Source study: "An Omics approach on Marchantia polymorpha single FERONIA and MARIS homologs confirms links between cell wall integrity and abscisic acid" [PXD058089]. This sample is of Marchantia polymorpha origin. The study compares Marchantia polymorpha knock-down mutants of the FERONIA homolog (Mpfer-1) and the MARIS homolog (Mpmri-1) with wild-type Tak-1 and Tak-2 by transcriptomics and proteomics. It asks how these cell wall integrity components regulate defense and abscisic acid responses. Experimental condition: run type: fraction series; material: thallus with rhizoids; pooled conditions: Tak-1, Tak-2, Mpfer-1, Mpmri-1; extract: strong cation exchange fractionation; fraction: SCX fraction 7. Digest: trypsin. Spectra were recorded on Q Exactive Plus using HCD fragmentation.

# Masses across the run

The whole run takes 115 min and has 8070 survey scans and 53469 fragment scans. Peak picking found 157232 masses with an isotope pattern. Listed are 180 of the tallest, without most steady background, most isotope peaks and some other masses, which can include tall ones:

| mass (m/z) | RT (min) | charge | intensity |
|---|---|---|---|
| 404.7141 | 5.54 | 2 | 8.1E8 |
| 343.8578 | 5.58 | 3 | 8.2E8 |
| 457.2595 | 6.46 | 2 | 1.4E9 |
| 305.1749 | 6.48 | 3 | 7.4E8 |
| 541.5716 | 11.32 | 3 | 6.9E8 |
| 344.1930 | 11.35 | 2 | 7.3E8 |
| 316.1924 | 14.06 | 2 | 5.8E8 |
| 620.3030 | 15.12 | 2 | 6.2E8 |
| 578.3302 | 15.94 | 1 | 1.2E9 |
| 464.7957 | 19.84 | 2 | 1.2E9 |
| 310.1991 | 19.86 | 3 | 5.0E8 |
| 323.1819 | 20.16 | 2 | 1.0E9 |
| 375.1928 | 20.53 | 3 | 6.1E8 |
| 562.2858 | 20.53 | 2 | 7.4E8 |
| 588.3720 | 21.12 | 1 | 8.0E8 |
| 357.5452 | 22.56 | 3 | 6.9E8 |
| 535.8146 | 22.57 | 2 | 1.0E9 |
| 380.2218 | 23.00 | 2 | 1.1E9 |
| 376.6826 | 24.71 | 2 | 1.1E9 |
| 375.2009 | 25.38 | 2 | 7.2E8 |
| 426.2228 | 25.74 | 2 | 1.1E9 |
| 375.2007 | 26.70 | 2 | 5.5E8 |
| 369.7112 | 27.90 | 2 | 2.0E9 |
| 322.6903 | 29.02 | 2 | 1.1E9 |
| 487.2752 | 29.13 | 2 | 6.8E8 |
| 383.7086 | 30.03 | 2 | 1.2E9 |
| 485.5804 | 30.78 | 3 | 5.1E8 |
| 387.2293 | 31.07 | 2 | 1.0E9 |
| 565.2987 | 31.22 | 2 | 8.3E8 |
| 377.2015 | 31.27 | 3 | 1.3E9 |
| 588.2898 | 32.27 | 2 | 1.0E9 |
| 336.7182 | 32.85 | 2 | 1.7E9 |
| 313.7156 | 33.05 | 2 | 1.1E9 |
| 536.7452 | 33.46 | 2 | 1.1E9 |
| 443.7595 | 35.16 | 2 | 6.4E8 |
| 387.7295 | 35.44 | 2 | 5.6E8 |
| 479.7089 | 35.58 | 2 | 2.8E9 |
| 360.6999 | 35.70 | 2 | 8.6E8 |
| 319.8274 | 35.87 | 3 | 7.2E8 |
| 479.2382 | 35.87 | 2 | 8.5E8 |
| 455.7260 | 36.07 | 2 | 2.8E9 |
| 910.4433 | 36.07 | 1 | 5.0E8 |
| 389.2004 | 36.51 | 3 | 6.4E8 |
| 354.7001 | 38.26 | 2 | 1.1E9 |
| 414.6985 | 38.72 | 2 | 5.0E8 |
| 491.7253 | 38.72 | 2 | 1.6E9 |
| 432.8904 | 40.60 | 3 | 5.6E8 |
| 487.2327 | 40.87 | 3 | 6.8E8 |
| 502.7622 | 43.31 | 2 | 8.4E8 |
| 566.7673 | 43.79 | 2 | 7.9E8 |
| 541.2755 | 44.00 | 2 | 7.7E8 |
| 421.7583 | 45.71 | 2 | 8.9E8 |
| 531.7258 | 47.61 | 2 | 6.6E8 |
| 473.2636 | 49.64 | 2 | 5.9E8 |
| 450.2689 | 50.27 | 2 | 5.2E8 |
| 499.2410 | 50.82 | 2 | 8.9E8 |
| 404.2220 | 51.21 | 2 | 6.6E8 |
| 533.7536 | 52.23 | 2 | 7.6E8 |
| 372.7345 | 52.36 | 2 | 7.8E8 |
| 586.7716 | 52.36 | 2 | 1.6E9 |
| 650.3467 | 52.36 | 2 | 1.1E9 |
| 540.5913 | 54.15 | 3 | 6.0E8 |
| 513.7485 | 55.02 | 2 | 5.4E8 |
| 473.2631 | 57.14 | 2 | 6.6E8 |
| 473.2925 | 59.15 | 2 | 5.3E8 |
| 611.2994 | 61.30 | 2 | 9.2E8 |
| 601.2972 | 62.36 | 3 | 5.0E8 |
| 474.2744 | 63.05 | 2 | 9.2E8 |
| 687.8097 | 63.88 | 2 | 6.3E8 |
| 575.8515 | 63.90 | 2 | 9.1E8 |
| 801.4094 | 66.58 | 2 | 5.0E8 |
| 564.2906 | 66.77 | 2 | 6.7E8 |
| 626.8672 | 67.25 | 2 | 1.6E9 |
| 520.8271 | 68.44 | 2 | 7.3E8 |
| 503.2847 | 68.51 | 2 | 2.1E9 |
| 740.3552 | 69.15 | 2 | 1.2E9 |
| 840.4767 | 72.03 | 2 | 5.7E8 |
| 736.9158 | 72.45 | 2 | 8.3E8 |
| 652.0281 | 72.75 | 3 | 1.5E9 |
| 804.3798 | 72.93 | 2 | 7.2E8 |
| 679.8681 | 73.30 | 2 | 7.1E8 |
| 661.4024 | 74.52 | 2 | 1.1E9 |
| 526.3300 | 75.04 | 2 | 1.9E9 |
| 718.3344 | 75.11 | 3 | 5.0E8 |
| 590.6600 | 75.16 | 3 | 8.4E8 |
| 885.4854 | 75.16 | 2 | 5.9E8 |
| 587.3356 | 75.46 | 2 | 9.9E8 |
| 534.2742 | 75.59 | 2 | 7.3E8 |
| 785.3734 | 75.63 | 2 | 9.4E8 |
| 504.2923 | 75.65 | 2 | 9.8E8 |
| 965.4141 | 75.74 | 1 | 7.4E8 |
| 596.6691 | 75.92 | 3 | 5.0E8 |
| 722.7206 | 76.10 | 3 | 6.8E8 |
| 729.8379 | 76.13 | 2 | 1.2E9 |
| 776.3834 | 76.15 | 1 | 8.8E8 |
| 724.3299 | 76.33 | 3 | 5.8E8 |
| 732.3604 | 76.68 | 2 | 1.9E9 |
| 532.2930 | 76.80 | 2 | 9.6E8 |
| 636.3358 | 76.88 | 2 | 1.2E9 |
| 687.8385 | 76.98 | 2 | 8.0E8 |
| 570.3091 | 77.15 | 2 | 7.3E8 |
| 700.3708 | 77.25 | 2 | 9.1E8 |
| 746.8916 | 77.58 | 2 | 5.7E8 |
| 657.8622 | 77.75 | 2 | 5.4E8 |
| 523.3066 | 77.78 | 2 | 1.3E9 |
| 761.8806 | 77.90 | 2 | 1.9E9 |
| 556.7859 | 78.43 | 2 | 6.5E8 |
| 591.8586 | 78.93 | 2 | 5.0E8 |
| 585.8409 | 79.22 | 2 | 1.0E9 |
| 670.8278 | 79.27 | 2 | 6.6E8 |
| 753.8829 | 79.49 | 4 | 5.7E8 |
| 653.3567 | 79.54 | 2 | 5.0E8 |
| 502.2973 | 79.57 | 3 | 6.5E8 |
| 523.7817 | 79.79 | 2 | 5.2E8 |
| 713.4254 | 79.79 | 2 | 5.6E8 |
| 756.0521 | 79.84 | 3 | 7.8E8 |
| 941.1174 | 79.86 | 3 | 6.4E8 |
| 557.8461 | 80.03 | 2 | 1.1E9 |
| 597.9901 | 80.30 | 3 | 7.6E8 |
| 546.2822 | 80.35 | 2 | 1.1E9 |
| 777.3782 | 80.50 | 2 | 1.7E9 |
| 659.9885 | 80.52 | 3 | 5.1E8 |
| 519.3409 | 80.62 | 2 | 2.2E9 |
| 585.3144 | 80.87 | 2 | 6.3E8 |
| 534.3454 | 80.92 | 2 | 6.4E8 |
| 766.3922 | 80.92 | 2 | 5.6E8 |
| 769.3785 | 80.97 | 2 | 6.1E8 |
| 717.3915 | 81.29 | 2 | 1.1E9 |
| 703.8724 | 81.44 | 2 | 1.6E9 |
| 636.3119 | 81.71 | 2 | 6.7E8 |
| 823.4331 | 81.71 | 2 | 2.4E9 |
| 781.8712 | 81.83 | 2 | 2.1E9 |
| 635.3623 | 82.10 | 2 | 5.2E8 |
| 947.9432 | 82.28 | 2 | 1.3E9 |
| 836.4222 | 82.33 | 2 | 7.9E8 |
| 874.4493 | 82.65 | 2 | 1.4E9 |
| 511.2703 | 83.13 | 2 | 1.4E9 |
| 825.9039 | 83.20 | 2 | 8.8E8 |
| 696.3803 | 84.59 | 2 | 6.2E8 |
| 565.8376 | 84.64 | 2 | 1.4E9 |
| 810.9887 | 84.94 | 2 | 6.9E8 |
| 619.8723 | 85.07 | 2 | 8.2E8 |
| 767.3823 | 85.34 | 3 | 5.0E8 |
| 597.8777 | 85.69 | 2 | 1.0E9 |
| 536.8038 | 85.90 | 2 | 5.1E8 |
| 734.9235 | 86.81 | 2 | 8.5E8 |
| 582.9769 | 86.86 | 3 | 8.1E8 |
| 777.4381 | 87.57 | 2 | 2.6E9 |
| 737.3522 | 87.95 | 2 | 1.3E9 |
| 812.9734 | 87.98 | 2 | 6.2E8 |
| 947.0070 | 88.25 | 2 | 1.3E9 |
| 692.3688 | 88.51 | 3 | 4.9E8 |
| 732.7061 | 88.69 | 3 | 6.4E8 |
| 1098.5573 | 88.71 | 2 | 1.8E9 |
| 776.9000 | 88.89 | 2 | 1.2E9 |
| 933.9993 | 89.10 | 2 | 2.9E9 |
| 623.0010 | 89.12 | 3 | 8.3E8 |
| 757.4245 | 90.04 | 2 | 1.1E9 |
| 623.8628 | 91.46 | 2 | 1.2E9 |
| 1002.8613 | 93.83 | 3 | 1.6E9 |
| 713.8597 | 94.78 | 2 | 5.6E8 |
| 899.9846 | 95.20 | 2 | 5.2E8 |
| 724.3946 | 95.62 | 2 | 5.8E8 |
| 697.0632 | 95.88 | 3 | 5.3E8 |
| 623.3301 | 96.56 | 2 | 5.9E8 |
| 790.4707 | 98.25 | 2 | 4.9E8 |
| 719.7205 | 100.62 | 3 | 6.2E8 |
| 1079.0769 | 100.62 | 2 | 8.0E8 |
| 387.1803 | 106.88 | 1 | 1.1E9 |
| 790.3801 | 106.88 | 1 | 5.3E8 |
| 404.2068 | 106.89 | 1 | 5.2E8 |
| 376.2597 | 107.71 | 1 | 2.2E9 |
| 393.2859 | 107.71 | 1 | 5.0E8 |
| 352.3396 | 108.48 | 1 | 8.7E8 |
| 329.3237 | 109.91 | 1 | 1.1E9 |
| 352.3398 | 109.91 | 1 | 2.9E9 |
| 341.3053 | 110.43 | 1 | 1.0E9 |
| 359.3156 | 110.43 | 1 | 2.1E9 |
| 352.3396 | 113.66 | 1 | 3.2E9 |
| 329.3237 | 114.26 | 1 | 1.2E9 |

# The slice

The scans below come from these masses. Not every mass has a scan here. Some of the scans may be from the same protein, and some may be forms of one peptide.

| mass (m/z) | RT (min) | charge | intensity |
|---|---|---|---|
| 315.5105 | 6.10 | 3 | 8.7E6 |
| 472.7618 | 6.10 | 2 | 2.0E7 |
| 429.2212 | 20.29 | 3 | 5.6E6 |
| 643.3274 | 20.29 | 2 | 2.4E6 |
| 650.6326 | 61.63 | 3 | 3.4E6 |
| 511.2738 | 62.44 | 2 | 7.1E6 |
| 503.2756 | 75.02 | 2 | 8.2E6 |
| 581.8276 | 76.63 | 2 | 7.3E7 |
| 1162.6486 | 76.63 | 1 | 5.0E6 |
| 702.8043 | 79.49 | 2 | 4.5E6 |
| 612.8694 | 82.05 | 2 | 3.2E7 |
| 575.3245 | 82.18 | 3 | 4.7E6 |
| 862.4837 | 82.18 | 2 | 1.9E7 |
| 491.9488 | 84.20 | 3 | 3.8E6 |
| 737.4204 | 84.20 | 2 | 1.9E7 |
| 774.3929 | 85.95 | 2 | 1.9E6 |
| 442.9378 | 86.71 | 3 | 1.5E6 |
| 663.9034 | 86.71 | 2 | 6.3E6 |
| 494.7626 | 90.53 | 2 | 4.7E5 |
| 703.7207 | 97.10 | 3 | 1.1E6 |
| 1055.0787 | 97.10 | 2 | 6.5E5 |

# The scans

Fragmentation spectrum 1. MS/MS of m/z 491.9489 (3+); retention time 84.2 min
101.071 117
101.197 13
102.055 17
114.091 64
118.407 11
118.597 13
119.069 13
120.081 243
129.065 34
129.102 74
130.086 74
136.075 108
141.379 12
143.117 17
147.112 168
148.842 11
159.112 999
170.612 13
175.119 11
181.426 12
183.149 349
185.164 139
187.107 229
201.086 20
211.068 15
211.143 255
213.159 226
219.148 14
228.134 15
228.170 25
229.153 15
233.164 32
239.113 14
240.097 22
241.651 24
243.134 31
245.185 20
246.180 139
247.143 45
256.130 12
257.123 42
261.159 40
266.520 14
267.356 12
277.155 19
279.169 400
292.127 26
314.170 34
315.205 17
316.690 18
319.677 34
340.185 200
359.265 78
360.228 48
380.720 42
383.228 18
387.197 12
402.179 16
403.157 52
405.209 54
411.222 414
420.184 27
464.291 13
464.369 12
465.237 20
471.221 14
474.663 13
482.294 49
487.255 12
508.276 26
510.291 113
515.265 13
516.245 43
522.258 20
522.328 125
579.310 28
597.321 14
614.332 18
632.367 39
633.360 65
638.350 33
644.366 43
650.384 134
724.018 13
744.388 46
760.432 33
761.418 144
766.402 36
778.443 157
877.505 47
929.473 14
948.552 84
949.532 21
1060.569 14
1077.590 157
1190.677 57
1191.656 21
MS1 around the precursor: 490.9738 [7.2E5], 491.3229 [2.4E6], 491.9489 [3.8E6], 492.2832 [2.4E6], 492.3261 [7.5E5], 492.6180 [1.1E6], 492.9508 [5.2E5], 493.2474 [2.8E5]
Peptide matches:
* SVPLEAVQQYIVK | firm
From: Importin N-terminal domain-containing protein (Mp_1g01470, A0AAF6AKD4)
Ion assignments: y1 147.112; y2 246.180; y3 359.265; y4 522.328; y5 650.384; y6 778.443; y7 877.505; y8 948.552; y9 1077.590; y10 1190.677; y11^2 644.366; b2 187.107; b6 597.321; y1-H2O 129.102; y1-NH3 130.086; y2-H2O 228.170; y2-NH3 229.153; y5-NH3 633.360; y6-NH3 761.418; y9-NH3 1060.569; b5-H2O 508.276; b6-H2O 579.310; a2 159.112; int. PL-CO 183.149; int. IV-CO 185.164; int. EA 201.086; int. PL 211.143; int. IV 213.159; int. VQ 228.134; int. LE 243.134; int. QQ 257.123; int. YI 277.155; int. QY 292.127; int. LEA 314.170; int. PLE 340.185; int. QYI 405.209; int. PLEA 411.222; int. QQY 420.184; int. PLEAV 510.291; int. PLEAVQ 638.350; immonium Q 101.071; immonium E 102.055; immonium Y 136.075

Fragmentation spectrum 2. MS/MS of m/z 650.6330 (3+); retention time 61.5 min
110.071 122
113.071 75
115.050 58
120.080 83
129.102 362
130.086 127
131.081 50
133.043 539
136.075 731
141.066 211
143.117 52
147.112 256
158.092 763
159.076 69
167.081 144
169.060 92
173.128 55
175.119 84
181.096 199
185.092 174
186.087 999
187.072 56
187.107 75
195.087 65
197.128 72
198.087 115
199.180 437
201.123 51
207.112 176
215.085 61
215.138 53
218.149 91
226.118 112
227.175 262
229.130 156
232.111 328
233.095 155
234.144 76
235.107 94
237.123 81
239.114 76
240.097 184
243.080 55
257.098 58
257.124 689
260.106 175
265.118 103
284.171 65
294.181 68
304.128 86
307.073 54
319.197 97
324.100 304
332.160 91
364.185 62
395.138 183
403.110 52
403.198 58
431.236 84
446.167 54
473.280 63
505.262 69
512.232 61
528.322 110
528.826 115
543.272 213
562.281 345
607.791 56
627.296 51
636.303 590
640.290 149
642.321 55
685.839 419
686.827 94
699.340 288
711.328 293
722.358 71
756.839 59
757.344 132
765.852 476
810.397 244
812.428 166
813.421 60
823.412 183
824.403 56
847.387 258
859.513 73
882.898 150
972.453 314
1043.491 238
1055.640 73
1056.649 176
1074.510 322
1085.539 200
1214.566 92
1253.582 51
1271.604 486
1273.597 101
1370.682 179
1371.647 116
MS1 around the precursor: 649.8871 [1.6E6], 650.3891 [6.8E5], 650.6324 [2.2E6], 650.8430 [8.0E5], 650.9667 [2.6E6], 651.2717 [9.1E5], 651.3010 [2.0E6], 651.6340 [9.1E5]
Peptide matches:
* NAAYC[Carbamidomethyl]VGELC[Carbamidomethyl]LHGGETAK | firm
From: Importin N-terminal domain-containing protein (Mp_1g01470, A0AAF6AKD4)
Ion assignments: y1 147.112; y2 218.149; y3 319.197; y5 505.262; y6 562.281; y7 699.340; y8 812.428; y9 972.453; y10 1085.539; y10^2 543.272; y11^2 607.791; y12 1271.604; y12^2 636.303; y13^2 685.839; y14^2 765.852; y15^2 847.387; y16^2 882.898; b2 186.087; b3 257.124; y1-H2O 129.102; y1-NH3 130.086; y2-NH3 201.123; y12-H2O 1253.582; y12-H2O^2 627.296; y14-NH3^2 757.344; b2-NH3 169.060; b3-H2O 239.114; b3-NH3 240.097; a2 158.092; a3 229.130; int. GG 115.050; int. GE-CO 159.076; int. GE 187.072; int. HG 195.087; int. AY-CO 207.112; int. C[Carbamidomethyl]V-CO 232.111; int. AY 235.107; int. C[Carbamidomethyl]V 260.106; int. YC[Carbamidomethyl] 324.100; int. AYC[Carbamidomethyl] 395.138; int. C[Carbamidomethyl]VGE 446.167; immonium H 110.071; immonium C(cam) 133.043; immonium Y 136.075
Probable second peptide in the scan: EMC[Carbamidomethyl]GTDDVGYTYQHFK/3 at m/z 650.94, with y2 294.181; y3 431.236; y5 722.358; y6 823.412; y8 1043.491

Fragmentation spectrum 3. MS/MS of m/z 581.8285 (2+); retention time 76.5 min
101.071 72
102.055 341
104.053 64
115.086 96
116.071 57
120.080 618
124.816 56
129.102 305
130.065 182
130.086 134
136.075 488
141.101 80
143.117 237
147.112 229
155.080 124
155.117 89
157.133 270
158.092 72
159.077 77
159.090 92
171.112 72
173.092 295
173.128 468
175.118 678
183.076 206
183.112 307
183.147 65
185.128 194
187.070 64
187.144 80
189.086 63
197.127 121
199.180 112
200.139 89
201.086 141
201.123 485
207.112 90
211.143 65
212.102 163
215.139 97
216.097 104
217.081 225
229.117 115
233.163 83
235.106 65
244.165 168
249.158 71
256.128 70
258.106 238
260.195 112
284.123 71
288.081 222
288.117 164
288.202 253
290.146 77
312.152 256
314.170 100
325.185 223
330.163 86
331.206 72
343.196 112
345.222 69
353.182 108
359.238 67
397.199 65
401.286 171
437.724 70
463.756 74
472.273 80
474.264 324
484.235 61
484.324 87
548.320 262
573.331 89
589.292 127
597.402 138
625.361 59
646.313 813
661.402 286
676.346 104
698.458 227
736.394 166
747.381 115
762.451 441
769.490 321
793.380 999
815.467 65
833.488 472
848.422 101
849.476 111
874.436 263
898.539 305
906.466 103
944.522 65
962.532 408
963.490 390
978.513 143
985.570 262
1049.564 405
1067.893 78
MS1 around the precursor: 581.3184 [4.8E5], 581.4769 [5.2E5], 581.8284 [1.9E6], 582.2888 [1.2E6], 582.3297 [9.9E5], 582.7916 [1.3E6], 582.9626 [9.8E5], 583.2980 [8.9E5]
Peptide matches:
* LSEATLM[Oxidation]LLR | firm
From: Importin N-terminal domain-containing protein (Mp_1g01470, A0AAF6AKD4)
Ion assignments: y1 175.118; y2 288.202; y3 401.286; y4 548.320; y5 661.402; y5^2 331.206; y6 762.451; y7 833.488; y8 962.532; y9 1049.564; b2 201.123; b3 330.163; y1-NH3 158.092; y4-CH4SO 484.324; y5-CH4SO 597.402; y6-CH4SO 698.458; y7-CH4SO 769.490; y8-H2O 944.522; y9-CH4SO 985.570; b2-H2O 183.112; b3-H2O 312.152; b5-H2O 484.235; a2 173.128; int. SEA 288.117; immonium E 102.055; immonium M 104.053

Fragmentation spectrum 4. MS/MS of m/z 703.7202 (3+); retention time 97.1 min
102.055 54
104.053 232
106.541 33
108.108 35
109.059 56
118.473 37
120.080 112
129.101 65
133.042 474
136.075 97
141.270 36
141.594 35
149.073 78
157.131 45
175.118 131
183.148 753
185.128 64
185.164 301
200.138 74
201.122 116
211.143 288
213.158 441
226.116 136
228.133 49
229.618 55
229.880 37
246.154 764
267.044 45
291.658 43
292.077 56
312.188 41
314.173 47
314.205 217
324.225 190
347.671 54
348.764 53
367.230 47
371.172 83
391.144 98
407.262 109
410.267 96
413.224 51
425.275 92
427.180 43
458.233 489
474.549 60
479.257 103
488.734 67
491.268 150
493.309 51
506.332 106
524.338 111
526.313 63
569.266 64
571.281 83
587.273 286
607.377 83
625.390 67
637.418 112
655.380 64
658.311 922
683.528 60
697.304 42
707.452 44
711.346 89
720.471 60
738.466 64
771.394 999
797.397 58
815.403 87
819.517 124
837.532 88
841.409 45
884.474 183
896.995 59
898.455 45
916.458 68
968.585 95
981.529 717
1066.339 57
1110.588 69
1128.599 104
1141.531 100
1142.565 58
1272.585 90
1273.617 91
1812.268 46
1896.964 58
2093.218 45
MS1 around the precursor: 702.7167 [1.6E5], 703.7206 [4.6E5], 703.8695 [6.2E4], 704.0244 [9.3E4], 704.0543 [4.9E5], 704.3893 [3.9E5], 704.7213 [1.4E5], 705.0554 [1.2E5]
Peptide matches:
* LVTPILTVMC[Carbamidomethyl]PILAEPDAR | firm
From: Importin N-terminal domain-containing protein (Mp_1g01470, A0AAF6AKD4)
Ion assignments: y1 175.118; y2 246.154; y4 458.233; y4^2 229.618; y5 587.273; y6 658.311; y7 771.394; y8 884.474; y9 981.529; y9^2 491.268; y10^2 571.281; y11 1272.585; y16^2 898.455; y17 1896.964; b2 213.158; b3 314.205; b5 524.338; b6 637.418; b7 738.466; b8 837.532; b9 968.585; b10 1128.599; y5-H2O 569.266; b5-H2O 506.332; b7-H2O 720.471; b8-H2O 819.517; b10-H2O 1110.588; a2 185.164; int. LA-CO 157.131; int. PI-CO 183.148; int. LA 185.128; int. VT 201.122; int. PI 211.143; int. MC[Carbamidomethyl] 292.077; int. TPI 312.188; int. PIL 324.225; int. C[Carbamidomethyl]PI 371.172; int. VMC[Carbamidomethyl] 391.144; int. TPIL 425.275; int. PILTVM 655.380; immonium E 102.055; immonium M 104.053; immonium C(cam) 133.042

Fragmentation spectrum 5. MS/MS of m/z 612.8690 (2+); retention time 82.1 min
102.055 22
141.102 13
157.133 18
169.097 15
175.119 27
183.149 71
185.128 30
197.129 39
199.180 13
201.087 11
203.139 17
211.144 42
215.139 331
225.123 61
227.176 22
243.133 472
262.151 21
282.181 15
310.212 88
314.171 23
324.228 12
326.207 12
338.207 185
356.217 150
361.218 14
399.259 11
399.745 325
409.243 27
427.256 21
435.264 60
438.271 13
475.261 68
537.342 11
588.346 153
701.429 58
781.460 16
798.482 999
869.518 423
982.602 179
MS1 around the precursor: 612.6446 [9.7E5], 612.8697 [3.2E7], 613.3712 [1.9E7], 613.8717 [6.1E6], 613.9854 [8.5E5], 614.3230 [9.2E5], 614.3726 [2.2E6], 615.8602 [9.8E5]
Peptide matches:
* ELIAPILNVSR | firm
From: Importin N-terminal domain-containing protein (Mp_1g01470, A0AAF6AKD4)
Ion assignments: y1 175.119; y2 262.151; y3 361.218; y4 475.261; y5 588.346; y6 701.429; y7 798.482; y7^2 399.745; y8 869.518; y8^2 435.264; y9 982.602; b2 243.133; b3 356.217; b4 427.256; y7-NH3 781.460; b2-H2O 225.123; b3-H2O 338.207; b4-H2O 409.243; a1 102.055; a2 215.139; a4 399.259; int. AP-CO 141.102; int. IA-CO 157.133; int. AP 169.097; int. PI-CO 183.149; int. IA 185.128; int. LI-CO 199.180; int. PI 211.144; int. LI 227.176; int. IAP 282.181; int. PIL 324.228; int. PILN 438.271; int. PILNV 537.342

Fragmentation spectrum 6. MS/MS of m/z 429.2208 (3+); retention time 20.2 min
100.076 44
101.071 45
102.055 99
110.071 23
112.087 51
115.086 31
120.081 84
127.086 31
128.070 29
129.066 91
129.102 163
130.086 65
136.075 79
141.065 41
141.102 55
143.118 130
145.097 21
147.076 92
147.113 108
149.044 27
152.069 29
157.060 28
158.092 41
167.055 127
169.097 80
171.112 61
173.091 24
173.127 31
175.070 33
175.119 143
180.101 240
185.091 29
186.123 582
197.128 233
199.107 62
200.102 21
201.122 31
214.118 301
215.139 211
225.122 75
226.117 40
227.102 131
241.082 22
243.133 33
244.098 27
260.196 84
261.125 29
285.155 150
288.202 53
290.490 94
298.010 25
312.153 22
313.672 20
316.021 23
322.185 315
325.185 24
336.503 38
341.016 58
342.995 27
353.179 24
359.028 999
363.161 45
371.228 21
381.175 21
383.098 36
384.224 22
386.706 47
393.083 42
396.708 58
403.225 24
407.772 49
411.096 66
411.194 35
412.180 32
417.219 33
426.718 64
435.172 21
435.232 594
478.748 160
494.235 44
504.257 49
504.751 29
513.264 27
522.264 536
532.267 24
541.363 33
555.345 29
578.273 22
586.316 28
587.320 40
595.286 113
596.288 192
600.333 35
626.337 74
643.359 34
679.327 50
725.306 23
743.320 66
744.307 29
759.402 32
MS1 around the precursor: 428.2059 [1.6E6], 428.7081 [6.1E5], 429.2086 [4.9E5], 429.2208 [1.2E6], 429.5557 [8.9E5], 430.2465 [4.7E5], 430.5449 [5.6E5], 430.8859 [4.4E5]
Peptide matches:
* ELSSPEPTNRR | firm
From: Importin N-terminal domain-containing protein (Mp_1g01470, A0AAF6AKD4)
Ion assignments: y1 175.119; y5 643.359; y5^2 322.185; y6^2 386.706; y7^2 435.232; y8^2 478.748; y9^2 522.264; b2 243.133; y1-NH3 158.092; y5-NH3 626.337; y5-NH3^2 313.672; y7-NH3^2 426.718; y9-H2O^2 513.264; b2-H2O 225.122; b3-H2O 312.153; a1 102.055; a2 215.139; immonium R-NH3 112.087

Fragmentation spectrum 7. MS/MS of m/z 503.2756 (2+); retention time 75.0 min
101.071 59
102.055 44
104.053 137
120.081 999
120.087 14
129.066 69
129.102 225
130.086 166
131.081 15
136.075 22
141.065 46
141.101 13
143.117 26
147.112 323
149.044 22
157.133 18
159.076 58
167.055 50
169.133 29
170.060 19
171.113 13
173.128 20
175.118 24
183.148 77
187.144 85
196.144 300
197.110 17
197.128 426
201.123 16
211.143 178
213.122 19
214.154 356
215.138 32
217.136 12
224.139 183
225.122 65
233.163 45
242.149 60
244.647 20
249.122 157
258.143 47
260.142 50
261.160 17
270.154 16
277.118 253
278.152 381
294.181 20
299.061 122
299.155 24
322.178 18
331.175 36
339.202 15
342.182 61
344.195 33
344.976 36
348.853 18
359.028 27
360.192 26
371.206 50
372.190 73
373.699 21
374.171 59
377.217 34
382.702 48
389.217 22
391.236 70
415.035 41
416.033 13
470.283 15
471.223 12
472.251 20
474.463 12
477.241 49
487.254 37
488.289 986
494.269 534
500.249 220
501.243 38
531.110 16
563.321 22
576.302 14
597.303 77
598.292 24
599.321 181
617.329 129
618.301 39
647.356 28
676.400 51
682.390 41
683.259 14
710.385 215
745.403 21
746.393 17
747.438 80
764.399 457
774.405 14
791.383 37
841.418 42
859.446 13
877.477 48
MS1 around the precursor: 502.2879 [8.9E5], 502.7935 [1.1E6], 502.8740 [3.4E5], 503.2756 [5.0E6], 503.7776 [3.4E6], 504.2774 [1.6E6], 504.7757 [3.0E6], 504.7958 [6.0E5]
Peptide matches:
* QLFEPLMK | firm
From: Importin N-terminal domain-containing protein (Mp_1g01470, A0AAF6AKD4)
Ion assignments: y1 147.112; y2 278.152; y3 391.236; y4 488.289; y4^2 244.647; y5 617.329; y6 764.399; y6^2 382.702; y7 877.477; b2 242.149; b3 389.217; y1-H2O 129.102; y1-NH3 130.086; y2-H2O 260.142; y5-H2O 599.321; y6-H2O 746.393; y6-H2O^2 373.699; b2-H2O 224.139; b2-NH3 225.122; b3-H2O 371.206; b3-NH3 372.190; b4-H2O 500.249; b5-H2O 597.303; b6-H2O 710.385; b7-H2O 841.418; a1 101.071; a2 214.154; parent-H2O^2 494.269; int. PL-CO 183.148; int. PL 211.143; int. LF-CO 233.163; int. FE-CO 249.122; int. LF 261.160; int. FE 277.118; int. PLM 342.182; int. FEP 374.171; int. EPLM 471.223; int. LFEP 487.254; immonium E 102.055; immonium M 104.053; immonium F 120.081

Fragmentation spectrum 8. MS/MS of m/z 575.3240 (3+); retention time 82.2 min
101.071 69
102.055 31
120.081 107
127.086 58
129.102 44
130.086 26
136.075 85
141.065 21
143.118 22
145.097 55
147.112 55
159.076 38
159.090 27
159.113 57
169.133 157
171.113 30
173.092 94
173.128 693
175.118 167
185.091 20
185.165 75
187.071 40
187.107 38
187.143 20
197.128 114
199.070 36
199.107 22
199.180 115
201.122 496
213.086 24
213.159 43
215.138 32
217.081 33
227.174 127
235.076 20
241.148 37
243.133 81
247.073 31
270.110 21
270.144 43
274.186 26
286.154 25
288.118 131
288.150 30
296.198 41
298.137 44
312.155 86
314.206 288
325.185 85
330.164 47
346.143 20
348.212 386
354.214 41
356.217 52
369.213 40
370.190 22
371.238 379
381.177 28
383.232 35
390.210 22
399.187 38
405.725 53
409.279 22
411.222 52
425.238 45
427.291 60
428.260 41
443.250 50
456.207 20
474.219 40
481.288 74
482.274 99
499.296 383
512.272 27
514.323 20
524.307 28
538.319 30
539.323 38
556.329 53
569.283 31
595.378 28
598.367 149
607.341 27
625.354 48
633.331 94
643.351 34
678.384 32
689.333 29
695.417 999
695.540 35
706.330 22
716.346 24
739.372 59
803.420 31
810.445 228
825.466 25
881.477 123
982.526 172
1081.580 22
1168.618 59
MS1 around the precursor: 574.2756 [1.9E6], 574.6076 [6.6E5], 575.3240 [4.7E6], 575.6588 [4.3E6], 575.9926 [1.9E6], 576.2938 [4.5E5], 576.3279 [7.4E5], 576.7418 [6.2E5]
Peptide matches:
* SILLESVTADPVQPVR | firm
From: Importin N-terminal domain-containing protein (Mp_1g01470, A0AAF6AKD4)
Ion assignments: y1 175.118; y2 274.186; y3 371.238; y4 499.296; y5 598.367; y6 695.417; y6^2 348.212; y7 810.445; y7^2 405.725; y8 881.477; y9 982.526; y11 1168.618; b2 201.122; b3 314.206; b4 427.291; b5 556.329; y3-NH3 354.214; y4-H2O 481.288; y4-NH3 482.274; y6-NH3 678.384; b3-H2O 296.198; b4-H2O 409.279; b5-H2O 538.319; b6-H2O 625.354; b8-H2O 825.466; a2 173.128; int. TA-CO 145.097; int. AD-CO 159.076; int. SV-CO 159.113; int. PV-CO 169.133; int. TA 173.092; int. DP-CO 185.091; int. AD 187.071; int. SV 187.107; int. PV 197.128; int. ES-H2O 199.070; int. IL-CO 199.180; int. DP 213.086; int. LE-CO 215.138; int. ES 217.081; int. IL 227.174; int. LE 243.133; int. TAD 288.118; int. DPV 312.155; int. PVQ 325.185; int. LES 330.164; int. LLE 356.217; int. LLES 443.250; immonium Q 101.071; immonium E 102.055

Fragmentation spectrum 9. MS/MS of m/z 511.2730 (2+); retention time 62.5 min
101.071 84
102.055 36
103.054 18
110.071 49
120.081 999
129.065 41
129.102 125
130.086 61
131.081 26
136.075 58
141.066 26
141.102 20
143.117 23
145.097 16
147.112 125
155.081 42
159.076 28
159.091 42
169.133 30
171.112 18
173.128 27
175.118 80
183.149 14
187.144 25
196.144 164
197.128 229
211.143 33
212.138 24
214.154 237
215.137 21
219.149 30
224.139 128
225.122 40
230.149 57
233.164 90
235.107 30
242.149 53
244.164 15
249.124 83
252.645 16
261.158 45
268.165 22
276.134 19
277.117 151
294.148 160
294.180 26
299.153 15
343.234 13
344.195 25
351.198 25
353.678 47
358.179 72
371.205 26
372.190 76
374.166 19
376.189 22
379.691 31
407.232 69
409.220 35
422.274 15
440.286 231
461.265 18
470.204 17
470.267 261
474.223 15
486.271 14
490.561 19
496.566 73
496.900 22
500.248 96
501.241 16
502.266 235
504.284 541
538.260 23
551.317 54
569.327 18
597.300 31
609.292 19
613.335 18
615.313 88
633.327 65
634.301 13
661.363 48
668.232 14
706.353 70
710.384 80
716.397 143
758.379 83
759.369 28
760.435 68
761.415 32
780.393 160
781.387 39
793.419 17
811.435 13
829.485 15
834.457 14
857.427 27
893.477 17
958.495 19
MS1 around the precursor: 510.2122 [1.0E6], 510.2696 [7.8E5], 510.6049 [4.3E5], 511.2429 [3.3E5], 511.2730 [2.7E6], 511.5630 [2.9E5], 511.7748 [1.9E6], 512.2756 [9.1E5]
Compared with scan 7, the neutral mass is about 15.99 Da heavier. Shared peaks include scan 7's b2 and y1. Moved by the same mass, divided by the ion's charge: scan 7's y2 to 294.148, y3 to 407.232, y4 to 504.284, y4^2 to 252.645, y5 to 633.327.
Peptide matches:
* QLFEPLM[Oxidation]K | firm
From: Importin N-terminal domain-containing protein (Mp_1g01470, A0AAF6AKD4)
Ion assignments: y1 147.112; y2 294.148; y3 407.232; y4 504.284; y4^2 252.645; y5 633.327; y6 780.393; y7 893.477; b2 242.149; b5 615.313; y1-H2O 129.102; y1-NH3 130.086; y2-CH4SO 230.149; y2-H2O 276.134; y2-NH3 277.117; y3-CH4SO 343.234; y4-CH4SO 440.286; y4-H2O 486.271; y5-CH4SO 569.327; y6-CH4SO 716.397; b2-H2O 224.139; b2-NH3 225.122; b3-H2O 371.205; b3-NH3 372.190; b4-H2O 500.248; b5-H2O 597.300; b6-H2O 710.384; b7-CH4SO 811.435; b7-H2O 857.427; a1 101.071; a2 214.154; parent-H2O^2 502.266; int. PL-CO 183.149; int. PL 211.143; int. LF-CO 233.164; int. LF 261.158; int. PLM[Oxidation] 358.179; immonium E 102.055; immonium F 120.081

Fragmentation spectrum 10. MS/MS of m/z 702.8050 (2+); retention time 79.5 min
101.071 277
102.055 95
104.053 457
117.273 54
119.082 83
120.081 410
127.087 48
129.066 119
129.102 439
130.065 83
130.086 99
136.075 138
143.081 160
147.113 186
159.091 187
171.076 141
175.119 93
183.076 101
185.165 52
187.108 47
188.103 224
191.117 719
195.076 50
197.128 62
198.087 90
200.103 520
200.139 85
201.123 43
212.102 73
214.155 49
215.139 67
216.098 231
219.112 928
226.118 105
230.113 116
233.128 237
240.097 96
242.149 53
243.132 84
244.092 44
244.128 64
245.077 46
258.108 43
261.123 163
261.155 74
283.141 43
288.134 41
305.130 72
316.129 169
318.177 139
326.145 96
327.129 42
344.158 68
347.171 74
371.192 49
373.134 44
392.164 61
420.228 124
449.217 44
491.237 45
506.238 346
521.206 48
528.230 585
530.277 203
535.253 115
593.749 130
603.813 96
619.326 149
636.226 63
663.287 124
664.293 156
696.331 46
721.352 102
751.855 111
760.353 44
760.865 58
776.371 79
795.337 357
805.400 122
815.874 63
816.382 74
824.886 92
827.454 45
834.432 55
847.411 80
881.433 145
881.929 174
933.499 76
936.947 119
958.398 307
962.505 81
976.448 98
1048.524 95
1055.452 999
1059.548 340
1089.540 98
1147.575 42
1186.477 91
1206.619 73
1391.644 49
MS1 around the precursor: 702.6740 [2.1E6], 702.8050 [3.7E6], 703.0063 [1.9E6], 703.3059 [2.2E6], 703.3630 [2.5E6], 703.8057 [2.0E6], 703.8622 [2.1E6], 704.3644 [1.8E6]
Peptide matches:
* AFMPYMEDC[Carbamidomethyl]LK | firm
From: Importin N-terminal domain-containing protein (Mp_1g01470, A0AAF6AKD4)
Ion assignments: y1 147.113; y3 420.228; y4 535.253; y5 664.293; y6 795.337; y7 958.398; y8 1055.452; y8^2 528.230; y9^2 593.749; b2 219.112; y1-H2O 129.102; y1-NH3 130.086; a2 191.117; int. MPY 392.164; int. PYME 521.206; immonium E 102.055; immonium M 104.053; immonium F 120.081; immonium Y 136.075
Probable second peptide in the scan: AQFPGAISMEIGGK/2 at m/z 703.36, with b2 200.103; y3 261.155; b3 347.171; y7 721.352; y8 834.432; y11 1059.548; y12 1206.619

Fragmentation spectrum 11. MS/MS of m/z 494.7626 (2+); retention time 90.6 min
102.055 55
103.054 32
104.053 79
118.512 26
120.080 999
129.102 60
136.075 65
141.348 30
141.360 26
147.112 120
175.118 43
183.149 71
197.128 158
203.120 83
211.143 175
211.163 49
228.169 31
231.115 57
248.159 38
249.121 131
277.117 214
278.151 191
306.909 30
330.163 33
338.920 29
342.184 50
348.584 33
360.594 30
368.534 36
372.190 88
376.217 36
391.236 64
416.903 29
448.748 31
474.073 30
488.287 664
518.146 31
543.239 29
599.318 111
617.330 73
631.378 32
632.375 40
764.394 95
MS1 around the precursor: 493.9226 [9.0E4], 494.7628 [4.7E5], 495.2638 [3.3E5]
Against scan 7, this peptide measures about 17.03 Da lighter. The peaks in common include scan 7's y1, y2, y3, y4, y5 and y6. Moved by the same mass: that scan's b3 to 372.190.
Peptide matches:
* [Gln->pyro-Glu]-QLFEPLMK | firm
From: Importin N-terminal domain-containing protein (Mp_1g01470, A0AAF6AKD4)
Ion assignments: y1 147.112; y2 278.151; y3 391.236; y4 488.287; y5 617.330; y6 764.394; b3 372.190; y1-H2O 129.102; y5-H2O 599.318; a2 197.128; int. PL-CO 183.149; int. PL 211.143; int. FE-CO 249.121; int. FE 277.117; int. PLM 342.184; immonium E 102.055; immonium M 104.053; immonium F 120.080

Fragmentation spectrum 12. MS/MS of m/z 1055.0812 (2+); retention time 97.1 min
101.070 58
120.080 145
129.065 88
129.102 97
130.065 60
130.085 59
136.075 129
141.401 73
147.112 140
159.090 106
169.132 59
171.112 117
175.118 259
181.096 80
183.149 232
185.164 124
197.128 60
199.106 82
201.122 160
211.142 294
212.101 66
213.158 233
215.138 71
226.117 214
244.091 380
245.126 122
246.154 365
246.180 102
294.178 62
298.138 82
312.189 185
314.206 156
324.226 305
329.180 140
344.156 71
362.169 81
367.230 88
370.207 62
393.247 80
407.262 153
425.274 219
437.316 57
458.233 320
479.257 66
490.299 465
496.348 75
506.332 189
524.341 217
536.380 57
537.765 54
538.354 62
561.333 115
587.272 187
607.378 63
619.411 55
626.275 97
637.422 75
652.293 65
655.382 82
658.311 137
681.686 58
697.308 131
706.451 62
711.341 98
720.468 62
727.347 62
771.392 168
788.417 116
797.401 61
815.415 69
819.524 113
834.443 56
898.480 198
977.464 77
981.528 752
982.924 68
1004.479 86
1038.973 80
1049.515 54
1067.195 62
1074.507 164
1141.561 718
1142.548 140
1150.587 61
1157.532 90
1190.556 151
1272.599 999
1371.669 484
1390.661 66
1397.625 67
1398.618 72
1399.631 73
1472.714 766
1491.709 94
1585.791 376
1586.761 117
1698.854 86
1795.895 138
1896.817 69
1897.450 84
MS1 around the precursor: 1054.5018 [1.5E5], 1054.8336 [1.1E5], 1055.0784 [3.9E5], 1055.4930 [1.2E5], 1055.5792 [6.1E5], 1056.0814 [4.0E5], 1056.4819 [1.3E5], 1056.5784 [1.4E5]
Same neutral mass as scan 4, at another charge and at about the same time. Shared peaks include that scan's y1, y2, y4, y5, y6, y7, y9 and y11.
Peptide matches:
* LVTPILTVMC[Carbamidomethyl]PILAEPDAR | firm
From: Importin N-terminal domain-containing protein (Mp_1g01470, A0AAF6AKD4)
Ion assignments: y1 175.118; y2 246.154; y4 458.233; y5 587.272; y6 658.311; y7 771.392; y9 981.528; y10 1141.561; y11 1272.599; y12 1371.669; y13 1472.714; y14 1585.791; b2 213.158; b3 314.206; b5 524.341; b6 637.422; y3-NH3 344.156; b4-H2O 393.247; b5-H2O 506.332; b6-H2O 619.411; b7-H2O 720.468; b8-H2O 819.524; a2 185.164; a5 496.348; int. TP-CO 171.112; int. TP-H2O 181.096; int. PI-CO 183.149; int. LT-H2O 197.128; int. TP 199.106; int. VT 201.122; int. PI 211.142; int. LT 215.138; int. TPI-H2O 294.178; int. AEP 298.138; int. TPI 312.189; int. PIL 324.226; int. TPIL 425.274; int. PILTVM 655.382

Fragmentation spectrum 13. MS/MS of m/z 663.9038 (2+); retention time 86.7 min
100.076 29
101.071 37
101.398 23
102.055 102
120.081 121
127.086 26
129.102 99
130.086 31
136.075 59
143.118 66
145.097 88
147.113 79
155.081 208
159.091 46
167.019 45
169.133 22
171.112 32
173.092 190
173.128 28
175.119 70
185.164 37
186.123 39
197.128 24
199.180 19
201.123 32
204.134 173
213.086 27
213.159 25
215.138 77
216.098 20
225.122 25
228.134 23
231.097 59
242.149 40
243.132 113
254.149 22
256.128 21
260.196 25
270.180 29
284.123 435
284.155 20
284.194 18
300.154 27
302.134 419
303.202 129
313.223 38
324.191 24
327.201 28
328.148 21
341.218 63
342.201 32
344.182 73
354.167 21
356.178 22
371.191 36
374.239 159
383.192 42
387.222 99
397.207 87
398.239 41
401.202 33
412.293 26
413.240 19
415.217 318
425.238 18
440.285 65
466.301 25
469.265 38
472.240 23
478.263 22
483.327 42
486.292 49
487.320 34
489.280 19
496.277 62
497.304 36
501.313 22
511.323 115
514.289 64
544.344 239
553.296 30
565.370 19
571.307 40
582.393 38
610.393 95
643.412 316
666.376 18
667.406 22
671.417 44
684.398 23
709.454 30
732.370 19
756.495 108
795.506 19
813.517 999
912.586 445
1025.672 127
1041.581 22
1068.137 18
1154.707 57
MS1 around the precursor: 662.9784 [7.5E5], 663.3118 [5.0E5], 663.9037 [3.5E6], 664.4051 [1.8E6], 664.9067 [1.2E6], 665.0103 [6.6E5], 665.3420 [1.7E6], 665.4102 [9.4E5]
Peptide matches:
* ATELVGIVGLAVGK | firm
From: Importin N-terminal domain-containing protein (Mp_1g01470, A0AAF6AKD4)
Ion assignments: y1 147.113; y2 204.134; y3 303.202; y4 374.239; y5 487.320; y6 544.344; y7 643.412; y8 756.495; y9 813.517; y10 912.586; y11 1025.672; y12 1154.707; b2 173.092; b3 302.134; b4 415.217; b5 514.289; b6 571.307; y1-H2O 129.102; y1-NH3 130.086; y2-H2O 186.123; b2-H2O 155.081; b3-H2O 284.123; b4-H2O 397.207; b5-H2O 496.277; b6-H2O 553.296; b7-H2O 666.376; a2 145.097; a4 387.222; a5 486.292; int. GI-CO 143.118; int. GI 171.112; int. LV-CO 185.164; int. TE-H2O 213.086; int. LV 213.159; int. EL-CO 215.138; int. EL-H2O 225.122; int. AVG 228.134; int. TE 231.097; int. GLA 242.149; int. EL 243.132; int. LVG 270.180; int. LAV 284.194; int. ELV-H2O 324.191; int. GIVG 327.201; int. VGLA 341.218; int. ELV 342.201; int. TEL 344.182; immonium E 102.055

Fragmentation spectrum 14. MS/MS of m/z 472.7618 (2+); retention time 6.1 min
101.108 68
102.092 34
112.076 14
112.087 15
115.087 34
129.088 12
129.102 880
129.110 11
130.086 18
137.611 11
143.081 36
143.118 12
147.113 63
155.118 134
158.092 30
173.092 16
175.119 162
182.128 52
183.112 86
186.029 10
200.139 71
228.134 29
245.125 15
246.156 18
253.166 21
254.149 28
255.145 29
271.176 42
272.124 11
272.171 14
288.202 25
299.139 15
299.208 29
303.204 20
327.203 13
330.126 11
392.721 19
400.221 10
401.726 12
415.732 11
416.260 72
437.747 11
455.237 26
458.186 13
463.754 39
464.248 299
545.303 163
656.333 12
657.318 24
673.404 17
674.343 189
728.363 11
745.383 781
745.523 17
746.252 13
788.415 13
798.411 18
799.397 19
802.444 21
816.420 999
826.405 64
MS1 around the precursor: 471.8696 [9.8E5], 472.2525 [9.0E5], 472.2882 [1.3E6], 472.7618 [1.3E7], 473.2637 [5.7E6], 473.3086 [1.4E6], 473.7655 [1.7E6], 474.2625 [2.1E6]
Peptide matches:
* KAAEEQIR | firm
From: Importin N-terminal domain-containing protein (Mp_1g01470, A0AAF6AKD4)
Ion assignments: y1 175.119; y2 288.202; y3 416.260; y4 545.303; y5 674.343; y6 745.383; y7 816.420; b2 200.139; b3 271.176; b4 400.221; b6 657.318; y1-NH3 158.092; y5-H2O 656.333; y6-NH3 728.363; y7-H2O 798.411; y7-NH3 799.397; b2-H2O 182.128; b2-NH3 183.112; b3-H2O 253.166; b3-NH3 254.149; a1 101.108; parent-H2O^2 463.754; parent-NH3^2 464.248; int. AA-CO 115.087; int. AA 143.081; int. AAE 272.124; int. AEE 330.126; int. AEEQ 458.186; immonium R-NH3 112.087

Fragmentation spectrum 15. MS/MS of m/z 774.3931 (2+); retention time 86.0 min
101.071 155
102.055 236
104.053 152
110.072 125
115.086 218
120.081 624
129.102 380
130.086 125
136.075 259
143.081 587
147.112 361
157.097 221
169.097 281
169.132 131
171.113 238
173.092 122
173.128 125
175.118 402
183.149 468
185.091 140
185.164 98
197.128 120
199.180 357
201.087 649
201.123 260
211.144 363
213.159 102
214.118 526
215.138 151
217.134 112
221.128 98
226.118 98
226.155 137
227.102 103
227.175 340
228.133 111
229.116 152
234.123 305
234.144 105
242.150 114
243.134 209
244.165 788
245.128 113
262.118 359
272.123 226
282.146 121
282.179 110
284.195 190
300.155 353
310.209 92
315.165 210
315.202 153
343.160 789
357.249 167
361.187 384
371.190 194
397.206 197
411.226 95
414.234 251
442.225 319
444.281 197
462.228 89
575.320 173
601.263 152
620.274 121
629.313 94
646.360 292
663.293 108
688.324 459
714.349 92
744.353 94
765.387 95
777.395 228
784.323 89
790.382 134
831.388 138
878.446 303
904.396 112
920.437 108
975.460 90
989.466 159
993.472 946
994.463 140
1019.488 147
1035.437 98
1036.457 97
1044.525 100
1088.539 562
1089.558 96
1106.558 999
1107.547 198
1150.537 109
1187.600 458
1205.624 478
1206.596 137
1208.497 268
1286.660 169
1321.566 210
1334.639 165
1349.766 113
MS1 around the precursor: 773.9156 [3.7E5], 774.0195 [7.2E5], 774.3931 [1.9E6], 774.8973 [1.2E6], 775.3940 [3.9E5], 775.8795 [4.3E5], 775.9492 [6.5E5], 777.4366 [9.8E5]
Peptide matches:
* AAAEVLDTMAMSLPK | firm
From: Importin N-terminal domain-containing protein (Mp_1g01470, A0AAF6AKD4)
Ion assignments: y1 147.112; y2 244.165; y3 357.249; y4 444.281; y5 575.320; y6 646.360; y7 777.395; y8 878.446; y9 993.472; y10 1106.558; y11 1205.624; b2 143.081; b3 214.118; b4 343.160; b5 442.225; y1-H2O 129.102; y1-NH3 130.086; y2-H2O 226.155; y9-H2O 975.460; y10-H2O 1088.539; a2 115.086; a4 315.165; a5 414.234; parent-H2O^2 765.387; int. AAE 272.123; int. AEV-H2O 282.146; int. AEV 300.155; int. AAEV 371.190; immonium E 102.055; immonium M 104.053

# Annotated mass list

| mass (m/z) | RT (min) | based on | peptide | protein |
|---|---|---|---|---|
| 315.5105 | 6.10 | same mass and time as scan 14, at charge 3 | KAAEEQIR | Importin N-terminal domain-containing protein (A0AAF6AKD4) |
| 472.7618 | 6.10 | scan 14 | KAAEEQIR | Importin N-terminal domain-containing protein (A0AAF6AKD4) |
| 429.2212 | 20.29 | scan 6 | ELSSPEPTNRR | Importin N-terminal domain-containing protein (A0AAF6AKD4) |
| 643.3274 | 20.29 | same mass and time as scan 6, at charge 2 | ELSSPEPTNRR | Importin N-terminal domain-containing protein (A0AAF6AKD4) |
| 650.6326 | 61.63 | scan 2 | NAAYC[Carbamidomethyl]VGELC[Carbamidomethyl]LHGGETAK | Importin N-terminal domain-containing protein (A0AAF6AKD4) |
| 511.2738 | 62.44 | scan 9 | QLFEPLM[Oxidation]K | Importin N-terminal domain-containing protein (A0AAF6AKD4) |
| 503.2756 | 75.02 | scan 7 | QLFEPLMK | Importin N-terminal domain-containing protein (A0AAF6AKD4) |
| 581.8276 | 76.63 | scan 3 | LSEATLM[Oxidation]LLR | Importin N-terminal domain-containing protein (A0AAF6AKD4) |
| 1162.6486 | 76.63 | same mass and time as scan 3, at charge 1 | LSEATLM[Oxidation]LLR | Importin N-terminal domain-containing protein (A0AAF6AKD4) |
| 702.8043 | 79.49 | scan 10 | AFMPYMEDC[Carbamidomethyl]LK | Importin N-terminal domain-containing protein (A0AAF6AKD4) |
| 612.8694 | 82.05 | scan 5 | ELIAPILNVSR | Importin N-terminal domain-containing protein (A0AAF6AKD4) |
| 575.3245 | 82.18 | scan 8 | SILLESVTADPVQPVR | Importin N-terminal domain-containing protein (A0AAF6AKD4) |
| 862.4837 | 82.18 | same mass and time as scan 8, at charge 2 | SILLESVTADPVQPVR | Importin N-terminal domain-containing protein (A0AAF6AKD4) |
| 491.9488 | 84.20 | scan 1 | SVPLEAVQQYIVK | Importin N-terminal domain-containing protein (A0AAF6AKD4) |
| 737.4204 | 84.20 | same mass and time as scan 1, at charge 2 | SVPLEAVQQYIVK | Importin N-terminal domain-containing protein (A0AAF6AKD4) |
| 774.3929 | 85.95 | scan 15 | AAAEVLDTMAMSLPK | Importin N-terminal domain-containing protein (A0AAF6AKD4) |
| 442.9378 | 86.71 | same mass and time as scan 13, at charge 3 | ATELVGIVGLAVGK | Importin N-terminal domain-containing protein (A0AAF6AKD4) |
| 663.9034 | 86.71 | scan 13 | ATELVGIVGLAVGK | Importin N-terminal domain-containing protein (A0AAF6AKD4) |
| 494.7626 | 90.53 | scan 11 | [Gln->pyro-Glu]-QLFEPLMK | Importin N-terminal domain-containing protein (A0AAF6AKD4) |
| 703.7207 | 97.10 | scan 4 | LVTPILTVMC[Carbamidomethyl]PILAEPDAR | Importin N-terminal domain-containing protein (A0AAF6AKD4) |
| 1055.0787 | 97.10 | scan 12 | LVTPILTVMC[Carbamidomethyl]PILAEPDAR | Importin N-terminal domain-containing protein (A0AAF6AKD4) |

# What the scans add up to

- Scans 1, 2, 3, 4, 5, 6, 7, 8, 9, 10, 11, 12, 13, 14 and 15: 12 peptides of Importin N-terminal domain-containing protein (Mp_1g01470, A0AAF6AKD4). These scans cover residues 20-27, 80-95, 201-211, 288-306, 317-331, 524-537, 665-675, 755-777, 828-835 and 878-906 of its 1053 residues.